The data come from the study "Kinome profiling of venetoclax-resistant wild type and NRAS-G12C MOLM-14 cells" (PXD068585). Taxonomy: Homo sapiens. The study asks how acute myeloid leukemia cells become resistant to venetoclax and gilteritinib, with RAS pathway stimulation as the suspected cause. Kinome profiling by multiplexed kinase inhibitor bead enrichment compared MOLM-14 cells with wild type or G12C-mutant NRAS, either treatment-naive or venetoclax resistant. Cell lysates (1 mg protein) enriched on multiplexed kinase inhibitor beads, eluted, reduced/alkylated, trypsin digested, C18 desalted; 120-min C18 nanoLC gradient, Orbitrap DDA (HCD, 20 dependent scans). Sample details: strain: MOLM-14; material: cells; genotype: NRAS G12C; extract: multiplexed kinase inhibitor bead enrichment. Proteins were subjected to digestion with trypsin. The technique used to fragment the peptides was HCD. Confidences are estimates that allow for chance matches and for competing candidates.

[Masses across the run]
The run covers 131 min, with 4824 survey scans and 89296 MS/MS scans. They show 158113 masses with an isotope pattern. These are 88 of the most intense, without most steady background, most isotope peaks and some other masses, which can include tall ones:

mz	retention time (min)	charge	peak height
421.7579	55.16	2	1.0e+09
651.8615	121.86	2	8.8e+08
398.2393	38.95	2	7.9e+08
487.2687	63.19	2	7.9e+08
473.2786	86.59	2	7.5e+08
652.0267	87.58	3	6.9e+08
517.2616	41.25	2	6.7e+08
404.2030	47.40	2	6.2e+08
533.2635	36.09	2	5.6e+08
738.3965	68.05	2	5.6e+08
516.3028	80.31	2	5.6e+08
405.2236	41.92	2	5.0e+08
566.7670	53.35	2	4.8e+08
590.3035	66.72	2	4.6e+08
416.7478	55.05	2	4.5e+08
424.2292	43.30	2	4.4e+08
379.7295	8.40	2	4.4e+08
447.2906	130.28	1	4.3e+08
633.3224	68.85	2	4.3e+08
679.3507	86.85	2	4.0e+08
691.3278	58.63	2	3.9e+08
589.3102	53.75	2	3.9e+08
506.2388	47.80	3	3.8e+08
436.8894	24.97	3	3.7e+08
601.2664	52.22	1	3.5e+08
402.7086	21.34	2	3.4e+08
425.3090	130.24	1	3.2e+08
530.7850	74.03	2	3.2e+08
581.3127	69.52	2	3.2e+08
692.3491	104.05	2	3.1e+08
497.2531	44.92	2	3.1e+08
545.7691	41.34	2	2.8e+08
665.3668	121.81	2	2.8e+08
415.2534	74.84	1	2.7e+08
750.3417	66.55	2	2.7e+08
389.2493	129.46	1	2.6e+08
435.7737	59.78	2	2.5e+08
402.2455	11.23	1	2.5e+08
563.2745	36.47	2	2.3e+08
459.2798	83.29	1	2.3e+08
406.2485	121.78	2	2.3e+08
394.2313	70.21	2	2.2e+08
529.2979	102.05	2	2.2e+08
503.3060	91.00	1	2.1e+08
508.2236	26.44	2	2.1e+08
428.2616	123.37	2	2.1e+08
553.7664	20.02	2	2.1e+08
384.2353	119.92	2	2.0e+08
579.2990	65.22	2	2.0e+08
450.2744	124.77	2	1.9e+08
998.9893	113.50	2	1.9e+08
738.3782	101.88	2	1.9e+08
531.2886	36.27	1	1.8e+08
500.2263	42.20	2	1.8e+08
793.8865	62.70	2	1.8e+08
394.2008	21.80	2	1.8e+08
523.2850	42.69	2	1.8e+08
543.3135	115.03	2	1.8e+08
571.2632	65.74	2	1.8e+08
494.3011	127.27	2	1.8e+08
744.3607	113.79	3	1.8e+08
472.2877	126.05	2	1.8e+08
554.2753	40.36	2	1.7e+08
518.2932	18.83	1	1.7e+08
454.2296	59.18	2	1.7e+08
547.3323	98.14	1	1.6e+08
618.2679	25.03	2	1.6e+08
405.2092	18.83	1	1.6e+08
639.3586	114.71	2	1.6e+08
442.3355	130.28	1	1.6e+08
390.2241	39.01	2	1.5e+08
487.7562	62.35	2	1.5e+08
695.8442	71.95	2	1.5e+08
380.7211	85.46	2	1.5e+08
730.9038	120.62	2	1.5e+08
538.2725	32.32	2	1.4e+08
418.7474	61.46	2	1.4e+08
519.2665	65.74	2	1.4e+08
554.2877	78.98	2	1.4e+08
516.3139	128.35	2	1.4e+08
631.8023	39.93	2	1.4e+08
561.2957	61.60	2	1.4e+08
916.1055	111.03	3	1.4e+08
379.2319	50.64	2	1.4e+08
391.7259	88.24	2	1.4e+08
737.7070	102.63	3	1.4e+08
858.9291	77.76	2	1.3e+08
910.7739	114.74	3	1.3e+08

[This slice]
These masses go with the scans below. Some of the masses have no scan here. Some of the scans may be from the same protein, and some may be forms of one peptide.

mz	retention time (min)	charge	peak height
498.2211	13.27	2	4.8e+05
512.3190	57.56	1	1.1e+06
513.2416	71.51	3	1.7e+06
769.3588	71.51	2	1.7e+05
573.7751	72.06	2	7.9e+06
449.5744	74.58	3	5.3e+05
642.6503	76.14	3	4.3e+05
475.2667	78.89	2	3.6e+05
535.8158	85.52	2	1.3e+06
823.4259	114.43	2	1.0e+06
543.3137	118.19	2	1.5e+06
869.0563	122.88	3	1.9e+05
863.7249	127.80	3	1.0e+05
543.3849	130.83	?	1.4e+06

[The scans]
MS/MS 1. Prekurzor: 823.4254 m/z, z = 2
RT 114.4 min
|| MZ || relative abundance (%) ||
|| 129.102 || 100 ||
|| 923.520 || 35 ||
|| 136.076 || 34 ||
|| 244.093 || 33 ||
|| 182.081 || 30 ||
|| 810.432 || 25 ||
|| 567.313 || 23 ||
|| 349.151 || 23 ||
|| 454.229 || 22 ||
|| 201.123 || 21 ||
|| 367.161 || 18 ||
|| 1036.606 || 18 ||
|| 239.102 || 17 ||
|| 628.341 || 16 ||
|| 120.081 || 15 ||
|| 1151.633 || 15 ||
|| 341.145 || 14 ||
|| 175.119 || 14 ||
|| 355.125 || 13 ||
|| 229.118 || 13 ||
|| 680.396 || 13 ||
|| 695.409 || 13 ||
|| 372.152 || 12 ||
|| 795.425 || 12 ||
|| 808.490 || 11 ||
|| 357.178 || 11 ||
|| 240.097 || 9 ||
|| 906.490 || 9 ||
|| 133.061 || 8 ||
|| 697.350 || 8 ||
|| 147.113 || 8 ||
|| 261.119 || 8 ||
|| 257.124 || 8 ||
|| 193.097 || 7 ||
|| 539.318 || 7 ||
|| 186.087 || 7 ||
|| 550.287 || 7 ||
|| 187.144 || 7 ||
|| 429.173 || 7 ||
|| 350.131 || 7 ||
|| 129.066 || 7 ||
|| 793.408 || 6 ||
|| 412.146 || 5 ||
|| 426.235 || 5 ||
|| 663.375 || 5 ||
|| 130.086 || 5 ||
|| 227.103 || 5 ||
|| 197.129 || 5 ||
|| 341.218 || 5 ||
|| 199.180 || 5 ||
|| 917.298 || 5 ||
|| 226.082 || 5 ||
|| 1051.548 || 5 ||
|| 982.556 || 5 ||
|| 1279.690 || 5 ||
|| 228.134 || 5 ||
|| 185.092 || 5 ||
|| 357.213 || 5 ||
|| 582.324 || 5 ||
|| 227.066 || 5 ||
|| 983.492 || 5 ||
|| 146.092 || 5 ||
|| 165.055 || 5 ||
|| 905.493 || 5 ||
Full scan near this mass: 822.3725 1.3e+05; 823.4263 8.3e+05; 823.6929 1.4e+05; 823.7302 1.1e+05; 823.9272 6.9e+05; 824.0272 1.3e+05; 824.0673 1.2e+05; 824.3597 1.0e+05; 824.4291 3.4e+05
Leading candidate: DLKPENLLIDQQGY, firm, 99%
Fragment annotation: 136.076 [immonium Y] | 182.081 [y1] | 201.123 [a2] | 229.118 [b2] | 239.102 [y2] | 341.145 [internal-PEN] | 341.218 [internal-NLL] | 349.151 [y3-H2O] | 350.131 [y3-NH3] | 357.178 [internal-ENL] | 357.213 [b3] | 367.161 [y3] | 372.152 [internal-DQQ] | 429.173 [internal-DQQG] | 454.229 [internal-PENL] | 567.313 [b10-H2O^2] | 680.396 [internal-PENLLI] | 697.350 [b6] | 793.408 [b7-NH3] | 810.432 [b7] | 906.490 [b8-NH3] | 923.520 [b8] | 1036.606 [b9] | 1151.633 [b10] | 1279.690 [b11]

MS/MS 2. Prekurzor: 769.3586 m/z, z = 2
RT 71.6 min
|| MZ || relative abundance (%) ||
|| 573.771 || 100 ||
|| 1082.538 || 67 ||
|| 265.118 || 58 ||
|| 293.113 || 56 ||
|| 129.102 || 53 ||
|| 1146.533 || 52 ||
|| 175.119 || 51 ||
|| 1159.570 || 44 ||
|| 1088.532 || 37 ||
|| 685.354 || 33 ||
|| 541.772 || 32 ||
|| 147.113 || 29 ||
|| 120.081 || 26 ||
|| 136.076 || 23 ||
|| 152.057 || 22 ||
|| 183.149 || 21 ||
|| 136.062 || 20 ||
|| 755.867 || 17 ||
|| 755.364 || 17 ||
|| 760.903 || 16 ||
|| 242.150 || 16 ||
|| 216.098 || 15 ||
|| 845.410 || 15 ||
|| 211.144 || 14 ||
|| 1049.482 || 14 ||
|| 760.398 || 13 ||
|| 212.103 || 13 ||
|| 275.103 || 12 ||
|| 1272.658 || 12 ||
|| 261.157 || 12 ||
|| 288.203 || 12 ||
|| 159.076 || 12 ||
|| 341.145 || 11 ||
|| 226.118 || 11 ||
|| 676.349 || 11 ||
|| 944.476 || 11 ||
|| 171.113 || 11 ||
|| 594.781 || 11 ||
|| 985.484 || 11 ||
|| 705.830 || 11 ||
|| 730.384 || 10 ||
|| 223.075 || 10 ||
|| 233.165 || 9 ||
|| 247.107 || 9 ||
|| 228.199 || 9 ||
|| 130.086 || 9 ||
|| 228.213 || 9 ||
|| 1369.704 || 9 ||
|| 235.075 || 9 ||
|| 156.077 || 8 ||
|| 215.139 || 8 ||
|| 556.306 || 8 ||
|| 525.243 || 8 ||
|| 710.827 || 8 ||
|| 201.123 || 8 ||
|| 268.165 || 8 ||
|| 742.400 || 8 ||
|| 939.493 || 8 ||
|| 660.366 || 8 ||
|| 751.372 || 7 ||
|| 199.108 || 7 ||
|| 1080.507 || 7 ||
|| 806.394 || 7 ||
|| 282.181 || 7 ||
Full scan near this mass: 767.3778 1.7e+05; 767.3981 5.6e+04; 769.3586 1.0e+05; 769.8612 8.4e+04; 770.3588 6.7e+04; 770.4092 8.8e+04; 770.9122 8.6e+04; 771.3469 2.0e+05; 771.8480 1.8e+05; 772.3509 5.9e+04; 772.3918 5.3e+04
Leading candidate: EYVPGGEM[+15.9949]FSHLR, firm, 99%
Fragment annotation: 120.081 [immonium F] | 136.076 [immonium Y] | 175.119 [y1] | 212.103 [internal-PGG] | 265.118 [a2] | 275.103 [b2-H2O] | 288.203 [y2] | 293.113 [b2] | 341.145 [internal-PGGE] | 525.243 [y9^2] | 541.772 [y10-CH4SO^2] | 573.771 [y10^2] | 742.400 [y6-CH4SO] | 806.394 [y6] | 985.484 [y9-CH4SO] | 1049.482 [y9] | 1082.538 [y10-CH4SO] | 1146.533 [y10]

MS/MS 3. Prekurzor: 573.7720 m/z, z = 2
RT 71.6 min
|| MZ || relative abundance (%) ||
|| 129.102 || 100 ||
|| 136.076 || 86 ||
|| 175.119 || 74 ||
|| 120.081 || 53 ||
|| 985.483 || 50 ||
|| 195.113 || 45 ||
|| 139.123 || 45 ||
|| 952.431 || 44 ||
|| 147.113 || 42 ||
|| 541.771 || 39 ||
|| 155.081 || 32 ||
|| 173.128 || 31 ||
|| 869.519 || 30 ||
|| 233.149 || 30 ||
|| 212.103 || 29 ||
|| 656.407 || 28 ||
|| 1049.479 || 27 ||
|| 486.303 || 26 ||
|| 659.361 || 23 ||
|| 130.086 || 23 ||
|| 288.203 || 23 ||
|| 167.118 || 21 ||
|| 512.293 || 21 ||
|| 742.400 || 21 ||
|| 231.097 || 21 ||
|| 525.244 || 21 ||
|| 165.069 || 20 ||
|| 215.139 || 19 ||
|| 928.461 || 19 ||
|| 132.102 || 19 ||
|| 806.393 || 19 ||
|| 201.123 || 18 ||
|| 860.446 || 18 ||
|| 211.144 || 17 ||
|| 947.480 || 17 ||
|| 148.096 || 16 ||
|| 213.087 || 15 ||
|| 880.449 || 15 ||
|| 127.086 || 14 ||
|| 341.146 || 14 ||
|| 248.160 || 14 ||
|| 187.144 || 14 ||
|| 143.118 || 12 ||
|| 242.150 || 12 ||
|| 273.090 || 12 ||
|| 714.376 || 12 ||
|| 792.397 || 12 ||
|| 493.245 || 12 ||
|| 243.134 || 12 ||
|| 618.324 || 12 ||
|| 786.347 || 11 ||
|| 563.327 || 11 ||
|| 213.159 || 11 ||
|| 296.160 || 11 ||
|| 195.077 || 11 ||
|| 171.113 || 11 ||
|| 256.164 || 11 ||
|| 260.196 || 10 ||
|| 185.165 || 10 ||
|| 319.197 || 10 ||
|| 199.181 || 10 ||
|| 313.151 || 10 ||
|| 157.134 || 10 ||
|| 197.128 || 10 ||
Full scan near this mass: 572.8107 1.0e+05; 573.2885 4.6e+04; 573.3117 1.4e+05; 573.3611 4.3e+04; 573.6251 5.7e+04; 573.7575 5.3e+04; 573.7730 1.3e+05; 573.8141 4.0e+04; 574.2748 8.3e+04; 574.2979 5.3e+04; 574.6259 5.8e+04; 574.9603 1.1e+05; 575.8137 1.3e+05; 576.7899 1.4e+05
Compared with scan 2, this peptide measures about 391.17 Da lighter. Shared peaks include scan 2's y1, y2, y6, y9 and y9^2.
Leading candidate: PGGEM[+15.9949]FSHLR, firm, 99%
Fragment annotation: 120.081 [immonium F] | 127.086 [a2] | 155.081 [b2] | 175.119 [y1] | 212.103 [b3] | 288.203 [y2] | 313.151 [a4] | 341.146 [b4] | 493.245 [y9-CH4SO^2] | 512.293 [y4] | 525.244 [y9^2] | 541.771 [parent-CH4SO^2] | 659.361 [y5] | 742.400 [y6-CH4SO] | 806.393 [y6] | 928.461 [y8-CH4SO] | 985.483 [y9-CH4SO] | 1049.479 [y9]

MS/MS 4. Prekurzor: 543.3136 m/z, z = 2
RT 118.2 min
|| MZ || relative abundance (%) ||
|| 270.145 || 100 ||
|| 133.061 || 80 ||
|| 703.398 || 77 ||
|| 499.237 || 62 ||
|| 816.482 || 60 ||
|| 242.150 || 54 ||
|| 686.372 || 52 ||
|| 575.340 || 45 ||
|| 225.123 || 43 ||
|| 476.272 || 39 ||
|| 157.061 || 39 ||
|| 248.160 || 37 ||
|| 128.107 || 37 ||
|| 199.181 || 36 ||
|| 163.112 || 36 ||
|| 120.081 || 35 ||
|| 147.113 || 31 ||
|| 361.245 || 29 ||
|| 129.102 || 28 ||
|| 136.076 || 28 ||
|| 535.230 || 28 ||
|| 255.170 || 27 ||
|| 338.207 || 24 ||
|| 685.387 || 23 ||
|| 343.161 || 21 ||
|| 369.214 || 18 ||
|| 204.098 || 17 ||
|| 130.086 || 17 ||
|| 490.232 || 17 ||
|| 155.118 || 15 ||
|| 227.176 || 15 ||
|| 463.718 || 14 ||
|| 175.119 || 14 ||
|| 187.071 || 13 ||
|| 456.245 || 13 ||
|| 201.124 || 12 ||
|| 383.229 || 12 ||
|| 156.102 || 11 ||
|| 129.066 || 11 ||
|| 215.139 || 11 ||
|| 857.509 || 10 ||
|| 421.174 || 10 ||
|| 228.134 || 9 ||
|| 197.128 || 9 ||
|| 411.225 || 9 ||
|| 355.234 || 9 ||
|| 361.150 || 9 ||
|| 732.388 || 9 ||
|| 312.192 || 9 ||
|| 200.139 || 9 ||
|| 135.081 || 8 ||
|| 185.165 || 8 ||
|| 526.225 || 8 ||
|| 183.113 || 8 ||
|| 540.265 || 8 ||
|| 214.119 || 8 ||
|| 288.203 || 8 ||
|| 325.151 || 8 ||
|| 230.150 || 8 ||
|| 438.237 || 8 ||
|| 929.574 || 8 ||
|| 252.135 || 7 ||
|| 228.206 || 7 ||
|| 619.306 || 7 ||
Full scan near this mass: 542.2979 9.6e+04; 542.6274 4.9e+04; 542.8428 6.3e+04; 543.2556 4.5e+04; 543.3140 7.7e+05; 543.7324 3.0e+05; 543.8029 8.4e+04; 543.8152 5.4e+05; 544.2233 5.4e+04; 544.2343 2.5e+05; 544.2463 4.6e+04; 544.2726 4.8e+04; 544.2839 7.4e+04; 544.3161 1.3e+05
Leading candidate: [+42.0106]-NLLQVDLTK, good, 90%
Fragment annotation: 129.066 [a1] | 129.102 [y1-H2O] | 130.086 [y1-NH3] | 147.113 [y1] | 157.061 [b1] | 197.128 [internal-LT-H2O] | 199.181 [internal-LL-CO] | 200.139 [internal-QV-CO] | 215.139 [internal-LT] | 227.176 [internal-LL] | 228.134 [internal-QV] | 230.150 [y2-H2O] | 242.150 [a2] | 248.160 [y2] | 252.135 [b2-H2O] | 270.145 [b2] | 343.161 [internal-QVD] | 355.234 [a3] | 361.245 [y3] | 383.229 [b3] | 456.245 [internal-LQVD] | 476.272 [y4] | 575.340 [y5] | 685.387 [y6-H2O] | 686.372 [y6-NH3] | 703.398 [y6] | 816.482 [y7] | 929.574 [y8]

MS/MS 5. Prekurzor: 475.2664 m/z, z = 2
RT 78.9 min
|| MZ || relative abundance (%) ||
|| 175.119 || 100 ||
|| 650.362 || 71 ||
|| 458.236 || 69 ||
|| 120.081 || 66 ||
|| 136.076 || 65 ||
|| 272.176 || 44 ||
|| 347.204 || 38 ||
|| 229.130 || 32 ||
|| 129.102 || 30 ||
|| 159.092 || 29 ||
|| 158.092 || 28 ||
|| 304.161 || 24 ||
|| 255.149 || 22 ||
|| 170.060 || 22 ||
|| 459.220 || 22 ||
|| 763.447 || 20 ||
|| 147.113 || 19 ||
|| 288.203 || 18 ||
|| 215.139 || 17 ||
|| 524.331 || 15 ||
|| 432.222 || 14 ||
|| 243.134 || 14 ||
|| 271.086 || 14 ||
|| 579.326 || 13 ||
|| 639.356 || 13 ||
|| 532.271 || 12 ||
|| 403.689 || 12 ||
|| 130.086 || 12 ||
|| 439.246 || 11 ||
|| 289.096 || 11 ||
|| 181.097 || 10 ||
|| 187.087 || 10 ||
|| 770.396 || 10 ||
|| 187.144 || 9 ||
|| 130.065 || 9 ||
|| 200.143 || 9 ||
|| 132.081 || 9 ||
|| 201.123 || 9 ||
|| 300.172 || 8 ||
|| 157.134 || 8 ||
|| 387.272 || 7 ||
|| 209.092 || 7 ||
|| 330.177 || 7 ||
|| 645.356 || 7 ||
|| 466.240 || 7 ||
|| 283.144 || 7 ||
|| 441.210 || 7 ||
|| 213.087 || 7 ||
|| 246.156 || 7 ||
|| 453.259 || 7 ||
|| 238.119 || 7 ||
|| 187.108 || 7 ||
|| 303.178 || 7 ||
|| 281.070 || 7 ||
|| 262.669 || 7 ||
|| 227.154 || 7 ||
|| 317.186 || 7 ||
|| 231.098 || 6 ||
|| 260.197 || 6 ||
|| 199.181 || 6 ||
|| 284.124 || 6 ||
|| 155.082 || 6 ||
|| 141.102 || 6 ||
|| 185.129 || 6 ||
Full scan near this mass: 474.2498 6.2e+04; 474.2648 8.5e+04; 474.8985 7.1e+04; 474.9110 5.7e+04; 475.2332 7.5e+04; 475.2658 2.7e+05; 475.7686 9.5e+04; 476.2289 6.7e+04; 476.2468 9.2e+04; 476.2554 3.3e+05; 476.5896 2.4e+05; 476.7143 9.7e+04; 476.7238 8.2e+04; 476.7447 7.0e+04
Leading candidate: WIAIYQR, firm, 99%
Fragment annotation: 136.076 [immonium Y] | 158.092 [y1-NH3] | 159.092 [immonium W] | 175.119 [y1] | 272.176 [a2] | 300.172 [b2] | 303.178 [y2] | 466.240 [y3] | 579.326 [y4] | 650.362 [y5] | 763.447 [y6]

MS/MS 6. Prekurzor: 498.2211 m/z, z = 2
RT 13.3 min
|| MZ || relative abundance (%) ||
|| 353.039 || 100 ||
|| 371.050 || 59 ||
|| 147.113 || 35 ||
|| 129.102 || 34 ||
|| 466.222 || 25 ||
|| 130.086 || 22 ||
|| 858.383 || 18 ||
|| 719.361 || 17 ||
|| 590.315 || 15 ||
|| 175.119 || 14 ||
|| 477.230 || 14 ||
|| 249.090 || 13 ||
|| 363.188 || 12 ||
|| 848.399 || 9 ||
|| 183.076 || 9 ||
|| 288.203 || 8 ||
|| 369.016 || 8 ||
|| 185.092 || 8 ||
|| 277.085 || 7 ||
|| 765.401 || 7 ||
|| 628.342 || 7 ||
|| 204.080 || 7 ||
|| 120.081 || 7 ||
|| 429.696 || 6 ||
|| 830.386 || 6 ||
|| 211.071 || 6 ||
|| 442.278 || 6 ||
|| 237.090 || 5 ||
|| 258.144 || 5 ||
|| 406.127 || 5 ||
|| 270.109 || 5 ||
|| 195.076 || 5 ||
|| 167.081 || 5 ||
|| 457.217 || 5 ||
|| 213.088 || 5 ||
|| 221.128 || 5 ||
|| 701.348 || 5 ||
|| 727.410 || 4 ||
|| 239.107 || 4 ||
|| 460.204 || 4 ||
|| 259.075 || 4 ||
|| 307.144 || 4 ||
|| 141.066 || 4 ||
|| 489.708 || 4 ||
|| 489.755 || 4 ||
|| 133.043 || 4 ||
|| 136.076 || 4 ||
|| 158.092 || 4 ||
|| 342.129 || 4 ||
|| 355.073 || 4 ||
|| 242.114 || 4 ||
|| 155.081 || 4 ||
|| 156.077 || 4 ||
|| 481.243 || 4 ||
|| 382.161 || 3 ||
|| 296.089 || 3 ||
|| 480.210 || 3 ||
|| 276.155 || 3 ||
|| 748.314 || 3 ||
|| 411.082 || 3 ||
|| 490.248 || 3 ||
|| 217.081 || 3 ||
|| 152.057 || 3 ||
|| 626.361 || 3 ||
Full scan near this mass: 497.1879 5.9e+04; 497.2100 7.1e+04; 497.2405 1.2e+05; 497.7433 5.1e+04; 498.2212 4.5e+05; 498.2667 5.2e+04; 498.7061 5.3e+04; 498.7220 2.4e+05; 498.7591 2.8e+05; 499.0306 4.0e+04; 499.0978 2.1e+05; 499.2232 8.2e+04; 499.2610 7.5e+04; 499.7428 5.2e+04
Leading candidate: M[+15.9949]EELNSEK, firm, 99%
Fragment annotation: 129.102 [y1-H2O] | 130.086 [y1-NH3] | 147.113 [y1] | 213.088 [b2-CH4SO] | 249.090 [a2] | 258.144 [y2-H2O] | 259.075 [b2-H2O] | 276.155 [y2] | 277.085 [b2] | 342.129 [b3-CH4SO] | 363.188 [y3] | 406.127 [b3] | 460.204 [y4-NH3] | 466.222 [parent-CH4SO^2] | 477.230 [y4] | 489.708 [parent-NH3^2] | 590.315 [y5] | 701.348 [y6-H2O] | 719.361 [y6] | 830.386 [y7-H2O] | 848.399 [y7]

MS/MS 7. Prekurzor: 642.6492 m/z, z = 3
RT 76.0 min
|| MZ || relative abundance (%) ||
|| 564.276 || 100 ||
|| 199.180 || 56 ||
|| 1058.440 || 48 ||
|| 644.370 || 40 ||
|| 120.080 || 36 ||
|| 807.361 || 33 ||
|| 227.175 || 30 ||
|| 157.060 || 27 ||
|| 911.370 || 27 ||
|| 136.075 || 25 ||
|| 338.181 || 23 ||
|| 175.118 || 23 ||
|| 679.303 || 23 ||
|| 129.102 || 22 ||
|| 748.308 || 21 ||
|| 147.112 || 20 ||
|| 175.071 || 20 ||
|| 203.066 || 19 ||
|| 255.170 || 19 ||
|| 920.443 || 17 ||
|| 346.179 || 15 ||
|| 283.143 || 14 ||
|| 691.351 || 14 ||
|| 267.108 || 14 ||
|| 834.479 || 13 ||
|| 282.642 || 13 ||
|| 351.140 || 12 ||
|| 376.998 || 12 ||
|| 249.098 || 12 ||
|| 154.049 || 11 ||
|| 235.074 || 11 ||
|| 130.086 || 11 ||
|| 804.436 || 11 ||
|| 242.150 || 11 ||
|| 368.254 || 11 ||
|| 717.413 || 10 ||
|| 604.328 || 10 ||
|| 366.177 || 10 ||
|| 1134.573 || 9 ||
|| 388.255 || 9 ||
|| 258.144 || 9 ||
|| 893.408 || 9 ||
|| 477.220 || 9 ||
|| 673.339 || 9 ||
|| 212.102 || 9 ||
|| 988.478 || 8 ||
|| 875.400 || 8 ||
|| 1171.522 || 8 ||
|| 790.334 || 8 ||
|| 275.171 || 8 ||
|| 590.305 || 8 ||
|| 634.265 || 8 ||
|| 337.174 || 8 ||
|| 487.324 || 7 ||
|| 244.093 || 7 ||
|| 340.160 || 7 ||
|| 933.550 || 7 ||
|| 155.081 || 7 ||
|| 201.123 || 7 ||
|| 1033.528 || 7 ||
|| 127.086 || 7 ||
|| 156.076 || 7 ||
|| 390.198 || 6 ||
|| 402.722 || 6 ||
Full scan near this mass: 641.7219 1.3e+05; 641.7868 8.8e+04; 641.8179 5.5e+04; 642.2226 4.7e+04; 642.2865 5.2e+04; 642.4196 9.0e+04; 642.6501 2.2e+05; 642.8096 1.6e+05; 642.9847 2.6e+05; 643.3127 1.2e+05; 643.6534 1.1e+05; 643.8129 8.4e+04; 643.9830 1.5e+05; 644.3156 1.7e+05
Leading candidate: SDPNQHLTIIQDPEYR, firm, 99%
Fragment annotation: 136.075 [immonium Y] | 175.071 [a2] | 175.118 [y1] | 203.066 [b2] | 282.642 [y4^2] | 338.181 [y2] | 340.160 [internal-PNQ] | 477.220 [internal-PNQH] | 564.276 [y4] | 590.305 [internal-PNQHL] | 679.303 [y5] | 691.351 [internal-PNQHLT] | 790.334 [y6-NH3] | 807.361 [y6] | 875.400 [b8-H2O] | 893.408 [b8] | 920.443 [y7] | 988.478 [b9-H2O] | 1033.528 [y8] | 1134.573 [y9]
Probable co-eluting peptide: ILFYNDEQDK (2+, m/z 642.81): 147.112 [y1] | 227.175 [b2] | 390.198 [y3] | 634.265 [y5] | 748.308 [y6] | 911.370 [y7] | 1058.440 [y8] | 1171.522 [y9]

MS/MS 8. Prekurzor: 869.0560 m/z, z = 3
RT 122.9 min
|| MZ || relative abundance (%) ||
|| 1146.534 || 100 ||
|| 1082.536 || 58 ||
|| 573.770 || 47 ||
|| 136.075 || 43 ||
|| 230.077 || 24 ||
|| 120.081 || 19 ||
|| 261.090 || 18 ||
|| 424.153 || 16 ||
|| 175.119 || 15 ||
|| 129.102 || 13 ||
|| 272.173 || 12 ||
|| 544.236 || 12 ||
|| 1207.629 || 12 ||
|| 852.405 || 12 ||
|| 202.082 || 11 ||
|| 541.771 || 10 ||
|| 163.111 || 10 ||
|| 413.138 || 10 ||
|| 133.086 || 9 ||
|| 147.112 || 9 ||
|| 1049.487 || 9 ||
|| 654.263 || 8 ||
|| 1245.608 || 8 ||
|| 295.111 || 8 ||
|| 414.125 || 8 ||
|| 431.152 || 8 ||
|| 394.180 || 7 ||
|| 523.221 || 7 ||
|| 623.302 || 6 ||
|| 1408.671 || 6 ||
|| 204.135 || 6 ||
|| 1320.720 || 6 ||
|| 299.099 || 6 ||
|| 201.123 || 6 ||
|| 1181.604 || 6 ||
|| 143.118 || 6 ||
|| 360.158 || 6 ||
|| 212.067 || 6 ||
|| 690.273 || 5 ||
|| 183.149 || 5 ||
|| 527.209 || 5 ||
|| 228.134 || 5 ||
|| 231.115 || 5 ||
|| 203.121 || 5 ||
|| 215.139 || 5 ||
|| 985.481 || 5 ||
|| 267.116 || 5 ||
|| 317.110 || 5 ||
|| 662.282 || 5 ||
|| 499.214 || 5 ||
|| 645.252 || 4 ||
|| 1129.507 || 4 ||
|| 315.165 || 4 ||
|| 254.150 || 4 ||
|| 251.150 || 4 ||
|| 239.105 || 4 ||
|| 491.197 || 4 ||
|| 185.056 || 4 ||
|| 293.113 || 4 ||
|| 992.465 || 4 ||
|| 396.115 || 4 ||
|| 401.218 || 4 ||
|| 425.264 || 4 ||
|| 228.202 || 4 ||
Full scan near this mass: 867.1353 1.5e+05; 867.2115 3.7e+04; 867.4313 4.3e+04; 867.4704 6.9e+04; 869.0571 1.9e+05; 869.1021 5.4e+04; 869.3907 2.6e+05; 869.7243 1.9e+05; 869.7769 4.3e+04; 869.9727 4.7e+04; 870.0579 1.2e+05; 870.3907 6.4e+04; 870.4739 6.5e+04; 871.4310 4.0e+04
Compared with scan 2, this peptide measures about 1067.44 Da heavier. Recurring here: scan 2's y1, y9, y10 and y10^2.
Leading candidate: DNSNLYMVMEYVPGGEM[+15.9949]FSHLR, firm, 99%
Fragment annotation: 120.081 [immonium F] | 136.075 [immonium Y] | 175.119 [y1] | 202.082 [a2] | 203.121 [internal-MV-CO] | 212.067 [b2-H2O] | 228.134 [internal-NL] | 230.077 [b2] | 231.115 [internal-MV] | 251.150 [internal-HL] | 254.150 [internal-VPG] | 261.090 [internal-ME] | 267.116 [internal-YM-CO] | 293.113 [internal-EY] | 295.111 [internal-YM] | 299.099 [b3-H2O] | 315.165 [internal-SNL] | 317.110 [b3] | 360.158 [internal-VME] | 394.180 [internal-YMV] | 413.138 [b4-H2O] | 414.125 [b4-NH3] | 424.153 [internal-MEY] | 425.264 [y3] | 431.152 [b4] | 491.197 [internal-MVME] | 523.221 [internal-VMEY] | 527.209 [b5-NH3] | 541.771 [y10-CH4SO^2] | 544.236 [b5] | 573.770 [y10^2] | 623.302 [y11^2] | 690.273 [b6-NH3] | 985.481 [y9-CH4SO] | 992.465 [y8] | 1049.487 [y9] | 1082.536 [y10-CH4SO] | 1129.507 [y10-NH3] | 1146.534 [y10] | 1181.604 [y11-CH4SO] | 1245.608 [y11] | 1408.671 [y12]

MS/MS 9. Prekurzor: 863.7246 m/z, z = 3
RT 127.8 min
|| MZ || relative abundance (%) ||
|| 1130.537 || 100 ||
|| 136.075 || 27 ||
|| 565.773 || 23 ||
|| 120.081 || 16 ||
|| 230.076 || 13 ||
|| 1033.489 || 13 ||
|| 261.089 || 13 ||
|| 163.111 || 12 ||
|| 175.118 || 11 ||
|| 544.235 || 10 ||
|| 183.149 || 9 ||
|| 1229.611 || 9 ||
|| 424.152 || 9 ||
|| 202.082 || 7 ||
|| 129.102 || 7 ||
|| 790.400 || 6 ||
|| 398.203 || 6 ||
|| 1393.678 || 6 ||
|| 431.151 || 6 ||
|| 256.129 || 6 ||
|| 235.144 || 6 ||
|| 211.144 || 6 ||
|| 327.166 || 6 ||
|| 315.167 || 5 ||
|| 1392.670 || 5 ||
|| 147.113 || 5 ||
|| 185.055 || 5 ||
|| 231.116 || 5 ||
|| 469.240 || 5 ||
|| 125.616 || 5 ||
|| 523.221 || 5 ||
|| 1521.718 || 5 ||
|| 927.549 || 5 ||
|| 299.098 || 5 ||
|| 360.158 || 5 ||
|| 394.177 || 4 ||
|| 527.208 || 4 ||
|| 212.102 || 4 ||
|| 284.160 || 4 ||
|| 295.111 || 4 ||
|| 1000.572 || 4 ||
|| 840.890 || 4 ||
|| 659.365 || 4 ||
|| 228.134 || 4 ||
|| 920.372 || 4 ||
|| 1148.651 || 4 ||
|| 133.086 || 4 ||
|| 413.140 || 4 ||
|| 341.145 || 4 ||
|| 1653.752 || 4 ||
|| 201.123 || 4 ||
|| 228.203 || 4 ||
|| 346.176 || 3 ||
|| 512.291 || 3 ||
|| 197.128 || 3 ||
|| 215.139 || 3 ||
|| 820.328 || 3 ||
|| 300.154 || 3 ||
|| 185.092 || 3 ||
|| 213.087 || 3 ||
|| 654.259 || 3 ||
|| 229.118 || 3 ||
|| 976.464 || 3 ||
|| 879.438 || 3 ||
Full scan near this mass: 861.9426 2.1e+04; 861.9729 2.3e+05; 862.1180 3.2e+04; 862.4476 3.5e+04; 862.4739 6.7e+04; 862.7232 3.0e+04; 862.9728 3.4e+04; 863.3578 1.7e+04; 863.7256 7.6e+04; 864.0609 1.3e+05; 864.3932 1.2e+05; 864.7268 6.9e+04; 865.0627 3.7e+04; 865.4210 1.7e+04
Compared with scan 8, this peptide measures about 15.99 Da lighter. Recurring here: that scan's b2, b4, b5 and y1. Shifted by that mass, divided by the ion's charge: that scan's y8 to 976.464, y9 to 1033.489, y10 to 1130.537, y10^2 to 565.773, y11 to 1229.611.
Leading candidate: DNSNLYMVMEYVPGGEMFSHLR, firm, 99%
Fragment annotation: 120.081 [immonium F] | 136.075 [immonium Y] | 175.118 [y1] | 197.128 [internal-VP] | 202.082 [a2] | 212.102 [internal-PGG] | 228.134 [internal-NL] | 230.076 [b2] | 231.116 [internal-MV] | 261.089 [internal-ME] | 295.111 [internal-YM] | 299.098 [b3-H2O] | 315.167 [internal-SNL] | 341.145 [internal-PGGE] | 360.158 [internal-VME] | 394.177 [internal-YMV] | 413.140 [b4-H2O] | 424.152 [internal-MEY] | 431.151 [b4] | 512.291 [y4] | 523.221 [internal-VMEY] | 527.208 [b5-NH3] | 544.235 [b5] | 565.773 [y10^2] | 659.365 [y5] | 790.400 [y6] | 820.328 [b7-H2O] | 920.372 [b8-NH3] | 976.464 [y8] | 1033.489 [y9] | 1130.537 [y10] | 1229.611 [y11] | 1392.670 [y12] | 1393.678 [y12 iso1] | 1521.718 [y13]

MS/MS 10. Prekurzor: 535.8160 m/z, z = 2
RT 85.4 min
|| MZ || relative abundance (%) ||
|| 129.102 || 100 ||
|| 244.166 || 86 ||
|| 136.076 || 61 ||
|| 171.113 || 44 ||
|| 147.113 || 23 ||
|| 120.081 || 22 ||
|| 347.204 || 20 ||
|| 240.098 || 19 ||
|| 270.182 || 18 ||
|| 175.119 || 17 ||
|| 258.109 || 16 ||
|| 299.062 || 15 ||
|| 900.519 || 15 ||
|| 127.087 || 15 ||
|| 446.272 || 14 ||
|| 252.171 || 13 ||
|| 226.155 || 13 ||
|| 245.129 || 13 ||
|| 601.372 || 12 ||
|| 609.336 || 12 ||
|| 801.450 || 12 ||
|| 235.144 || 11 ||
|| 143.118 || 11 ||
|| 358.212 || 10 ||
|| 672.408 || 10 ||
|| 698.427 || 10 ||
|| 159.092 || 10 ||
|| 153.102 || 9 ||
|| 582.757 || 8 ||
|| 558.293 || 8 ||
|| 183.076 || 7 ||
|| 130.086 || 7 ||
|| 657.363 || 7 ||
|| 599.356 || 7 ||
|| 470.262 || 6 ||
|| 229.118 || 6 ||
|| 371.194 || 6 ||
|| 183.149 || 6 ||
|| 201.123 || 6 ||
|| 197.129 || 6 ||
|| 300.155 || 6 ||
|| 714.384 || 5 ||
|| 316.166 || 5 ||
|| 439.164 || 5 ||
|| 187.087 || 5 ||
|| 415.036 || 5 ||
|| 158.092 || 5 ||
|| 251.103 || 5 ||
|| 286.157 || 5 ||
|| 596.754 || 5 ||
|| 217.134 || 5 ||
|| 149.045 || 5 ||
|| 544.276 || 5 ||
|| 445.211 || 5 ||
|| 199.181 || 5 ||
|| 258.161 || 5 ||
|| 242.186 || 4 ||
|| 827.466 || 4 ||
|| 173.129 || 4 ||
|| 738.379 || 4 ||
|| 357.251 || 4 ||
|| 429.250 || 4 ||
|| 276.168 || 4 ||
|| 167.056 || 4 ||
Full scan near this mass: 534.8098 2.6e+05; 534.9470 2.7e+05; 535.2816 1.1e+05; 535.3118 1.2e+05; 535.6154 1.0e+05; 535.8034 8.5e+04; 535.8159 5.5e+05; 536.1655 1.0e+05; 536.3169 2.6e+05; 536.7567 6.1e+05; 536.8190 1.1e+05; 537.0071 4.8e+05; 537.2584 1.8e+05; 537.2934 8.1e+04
Leading candidate: [+42.0106]-KVEAPFIPK, good, 90%
Fragment annotation: 120.081 [immonium F] | 129.102 [y1-H2O] | 130.086 [y1-NH3] | 143.118 [a1] | 147.113 [y1] | 171.113 [b1] | 226.155 [y2-H2O] | 242.186 [a2] | 244.166 [y2] | 252.171 [b2-H2O] | 270.182 [b2] | 300.155 [internal-VEA] | 316.166 [internal-APF] | 357.251 [y3] | 358.212 [internal-PFI] | 429.250 [internal-APFI] | 445.211 [internal-EAPF] | 470.262 [b4] | 601.372 [y5] | 672.408 [y6] | 714.384 [b6] | 801.450 [y7] | 827.466 [b7] | 900.519 [y8]

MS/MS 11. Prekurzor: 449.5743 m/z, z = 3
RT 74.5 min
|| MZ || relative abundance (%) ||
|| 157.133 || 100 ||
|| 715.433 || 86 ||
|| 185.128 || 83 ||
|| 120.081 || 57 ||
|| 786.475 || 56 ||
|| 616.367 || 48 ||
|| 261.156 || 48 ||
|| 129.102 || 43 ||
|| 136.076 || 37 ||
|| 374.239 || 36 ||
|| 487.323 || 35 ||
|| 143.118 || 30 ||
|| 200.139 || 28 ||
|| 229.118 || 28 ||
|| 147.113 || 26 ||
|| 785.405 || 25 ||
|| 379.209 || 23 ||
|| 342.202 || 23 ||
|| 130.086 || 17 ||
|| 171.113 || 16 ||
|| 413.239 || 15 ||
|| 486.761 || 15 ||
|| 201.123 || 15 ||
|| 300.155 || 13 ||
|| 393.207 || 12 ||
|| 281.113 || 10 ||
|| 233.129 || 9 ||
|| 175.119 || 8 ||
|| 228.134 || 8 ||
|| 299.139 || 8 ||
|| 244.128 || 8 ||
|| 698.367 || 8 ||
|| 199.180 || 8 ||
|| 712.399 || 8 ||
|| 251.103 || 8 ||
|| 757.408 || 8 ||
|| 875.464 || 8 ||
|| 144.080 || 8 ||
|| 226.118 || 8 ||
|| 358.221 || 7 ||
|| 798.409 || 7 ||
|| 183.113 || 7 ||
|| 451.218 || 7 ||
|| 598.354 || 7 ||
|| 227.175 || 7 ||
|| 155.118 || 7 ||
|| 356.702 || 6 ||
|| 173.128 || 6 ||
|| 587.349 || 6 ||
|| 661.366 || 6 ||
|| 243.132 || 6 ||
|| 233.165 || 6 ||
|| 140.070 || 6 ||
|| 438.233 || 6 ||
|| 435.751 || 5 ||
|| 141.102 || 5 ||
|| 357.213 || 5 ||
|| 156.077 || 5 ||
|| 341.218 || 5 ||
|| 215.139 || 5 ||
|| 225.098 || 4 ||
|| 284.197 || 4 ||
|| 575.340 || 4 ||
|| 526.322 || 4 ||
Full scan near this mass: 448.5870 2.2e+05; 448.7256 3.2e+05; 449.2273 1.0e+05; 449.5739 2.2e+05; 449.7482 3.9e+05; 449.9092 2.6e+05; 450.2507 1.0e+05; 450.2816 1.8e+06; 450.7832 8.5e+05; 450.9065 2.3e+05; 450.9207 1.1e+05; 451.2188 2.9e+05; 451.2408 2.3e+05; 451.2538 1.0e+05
Leading candidate: NIFPYHEVTVK, firm, 99%
Fragment annotation: 120.081 [immonium F] | 129.102 [y1-H2O] | 130.086 [y1-NH3] | 136.076 [immonium Y] | 147.113 [y1] | 200.139 [a2] | 215.139 [y4-NH3^2] | 228.134 [b2] | 356.702 [y6^2] | 438.233 [y7^2] | 451.218 [b7^2] | 486.761 [y8^2] | 575.340 [y5] | 712.399 [y6] | 875.464 [y7]
Probable co-eluting peptide: LAVEILNK (2+, m/z 450.28): 185.128 [b2] | 261.156 [y2] | 284.197 [b3] | 374.239 [y3] | 413.239 [b4] | 487.323 [y4] | 526.322 [b5] | 616.367 [y5] | 715.433 [y6] | 786.475 [y7]

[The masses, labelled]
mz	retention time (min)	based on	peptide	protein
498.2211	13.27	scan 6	M[+15.9949]EELNSEK	AGL
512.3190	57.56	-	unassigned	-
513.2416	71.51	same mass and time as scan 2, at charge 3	EYVPGGEM[+15.9949]FSHLR	PRKACA (or a close relative)
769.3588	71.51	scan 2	EYVPGGEM[+15.9949]FSHLR	PRKACA (or a close relative)
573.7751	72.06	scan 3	PGGEM[+15.9949]FSHLR	PRKACA (or a close relative)
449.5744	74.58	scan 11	NIFPYHEVTVK	AGL
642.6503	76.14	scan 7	SDPNQHLTIIQDPEYR	AGL
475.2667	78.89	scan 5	WIAIYQR	PRKACA (or a close relative)
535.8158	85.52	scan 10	[+42.0106]-KVEAPFIPK	PRKACA (or a close relative)
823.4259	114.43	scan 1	DLKPENLLIDQQGY	PRKACA (or a close relative)
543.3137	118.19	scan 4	[+42.0106]-NLLQVDLTK	PRKACA (or a close relative)
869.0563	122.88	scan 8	DNSNLYMVMEYVPGGEM[+15.9949]FSHLR	PRKACA (or a close relative)
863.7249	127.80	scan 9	DNSNLYMVMEYVPGGEMFSHLR	PRKACA (or a close relative)
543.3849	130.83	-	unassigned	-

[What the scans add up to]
- Scans 1, 2, 3, 4, 5, 8, 9 and 10: 7 peptides of cAMP-dependent protein kinase catalytic subunit alpha (PRKACA, P17612). These scans cover residues 113-134, 167-180, 272-280 and 303-318 of its 351 residues. Each could also come from a close relative.
- Scans 6, 7 and 11: 3 peptides of Glycogen debranching enzyme (AGL, P35573). These scans cover residues 327-342, 378-385 and 1304-1314 of its 1532 residues.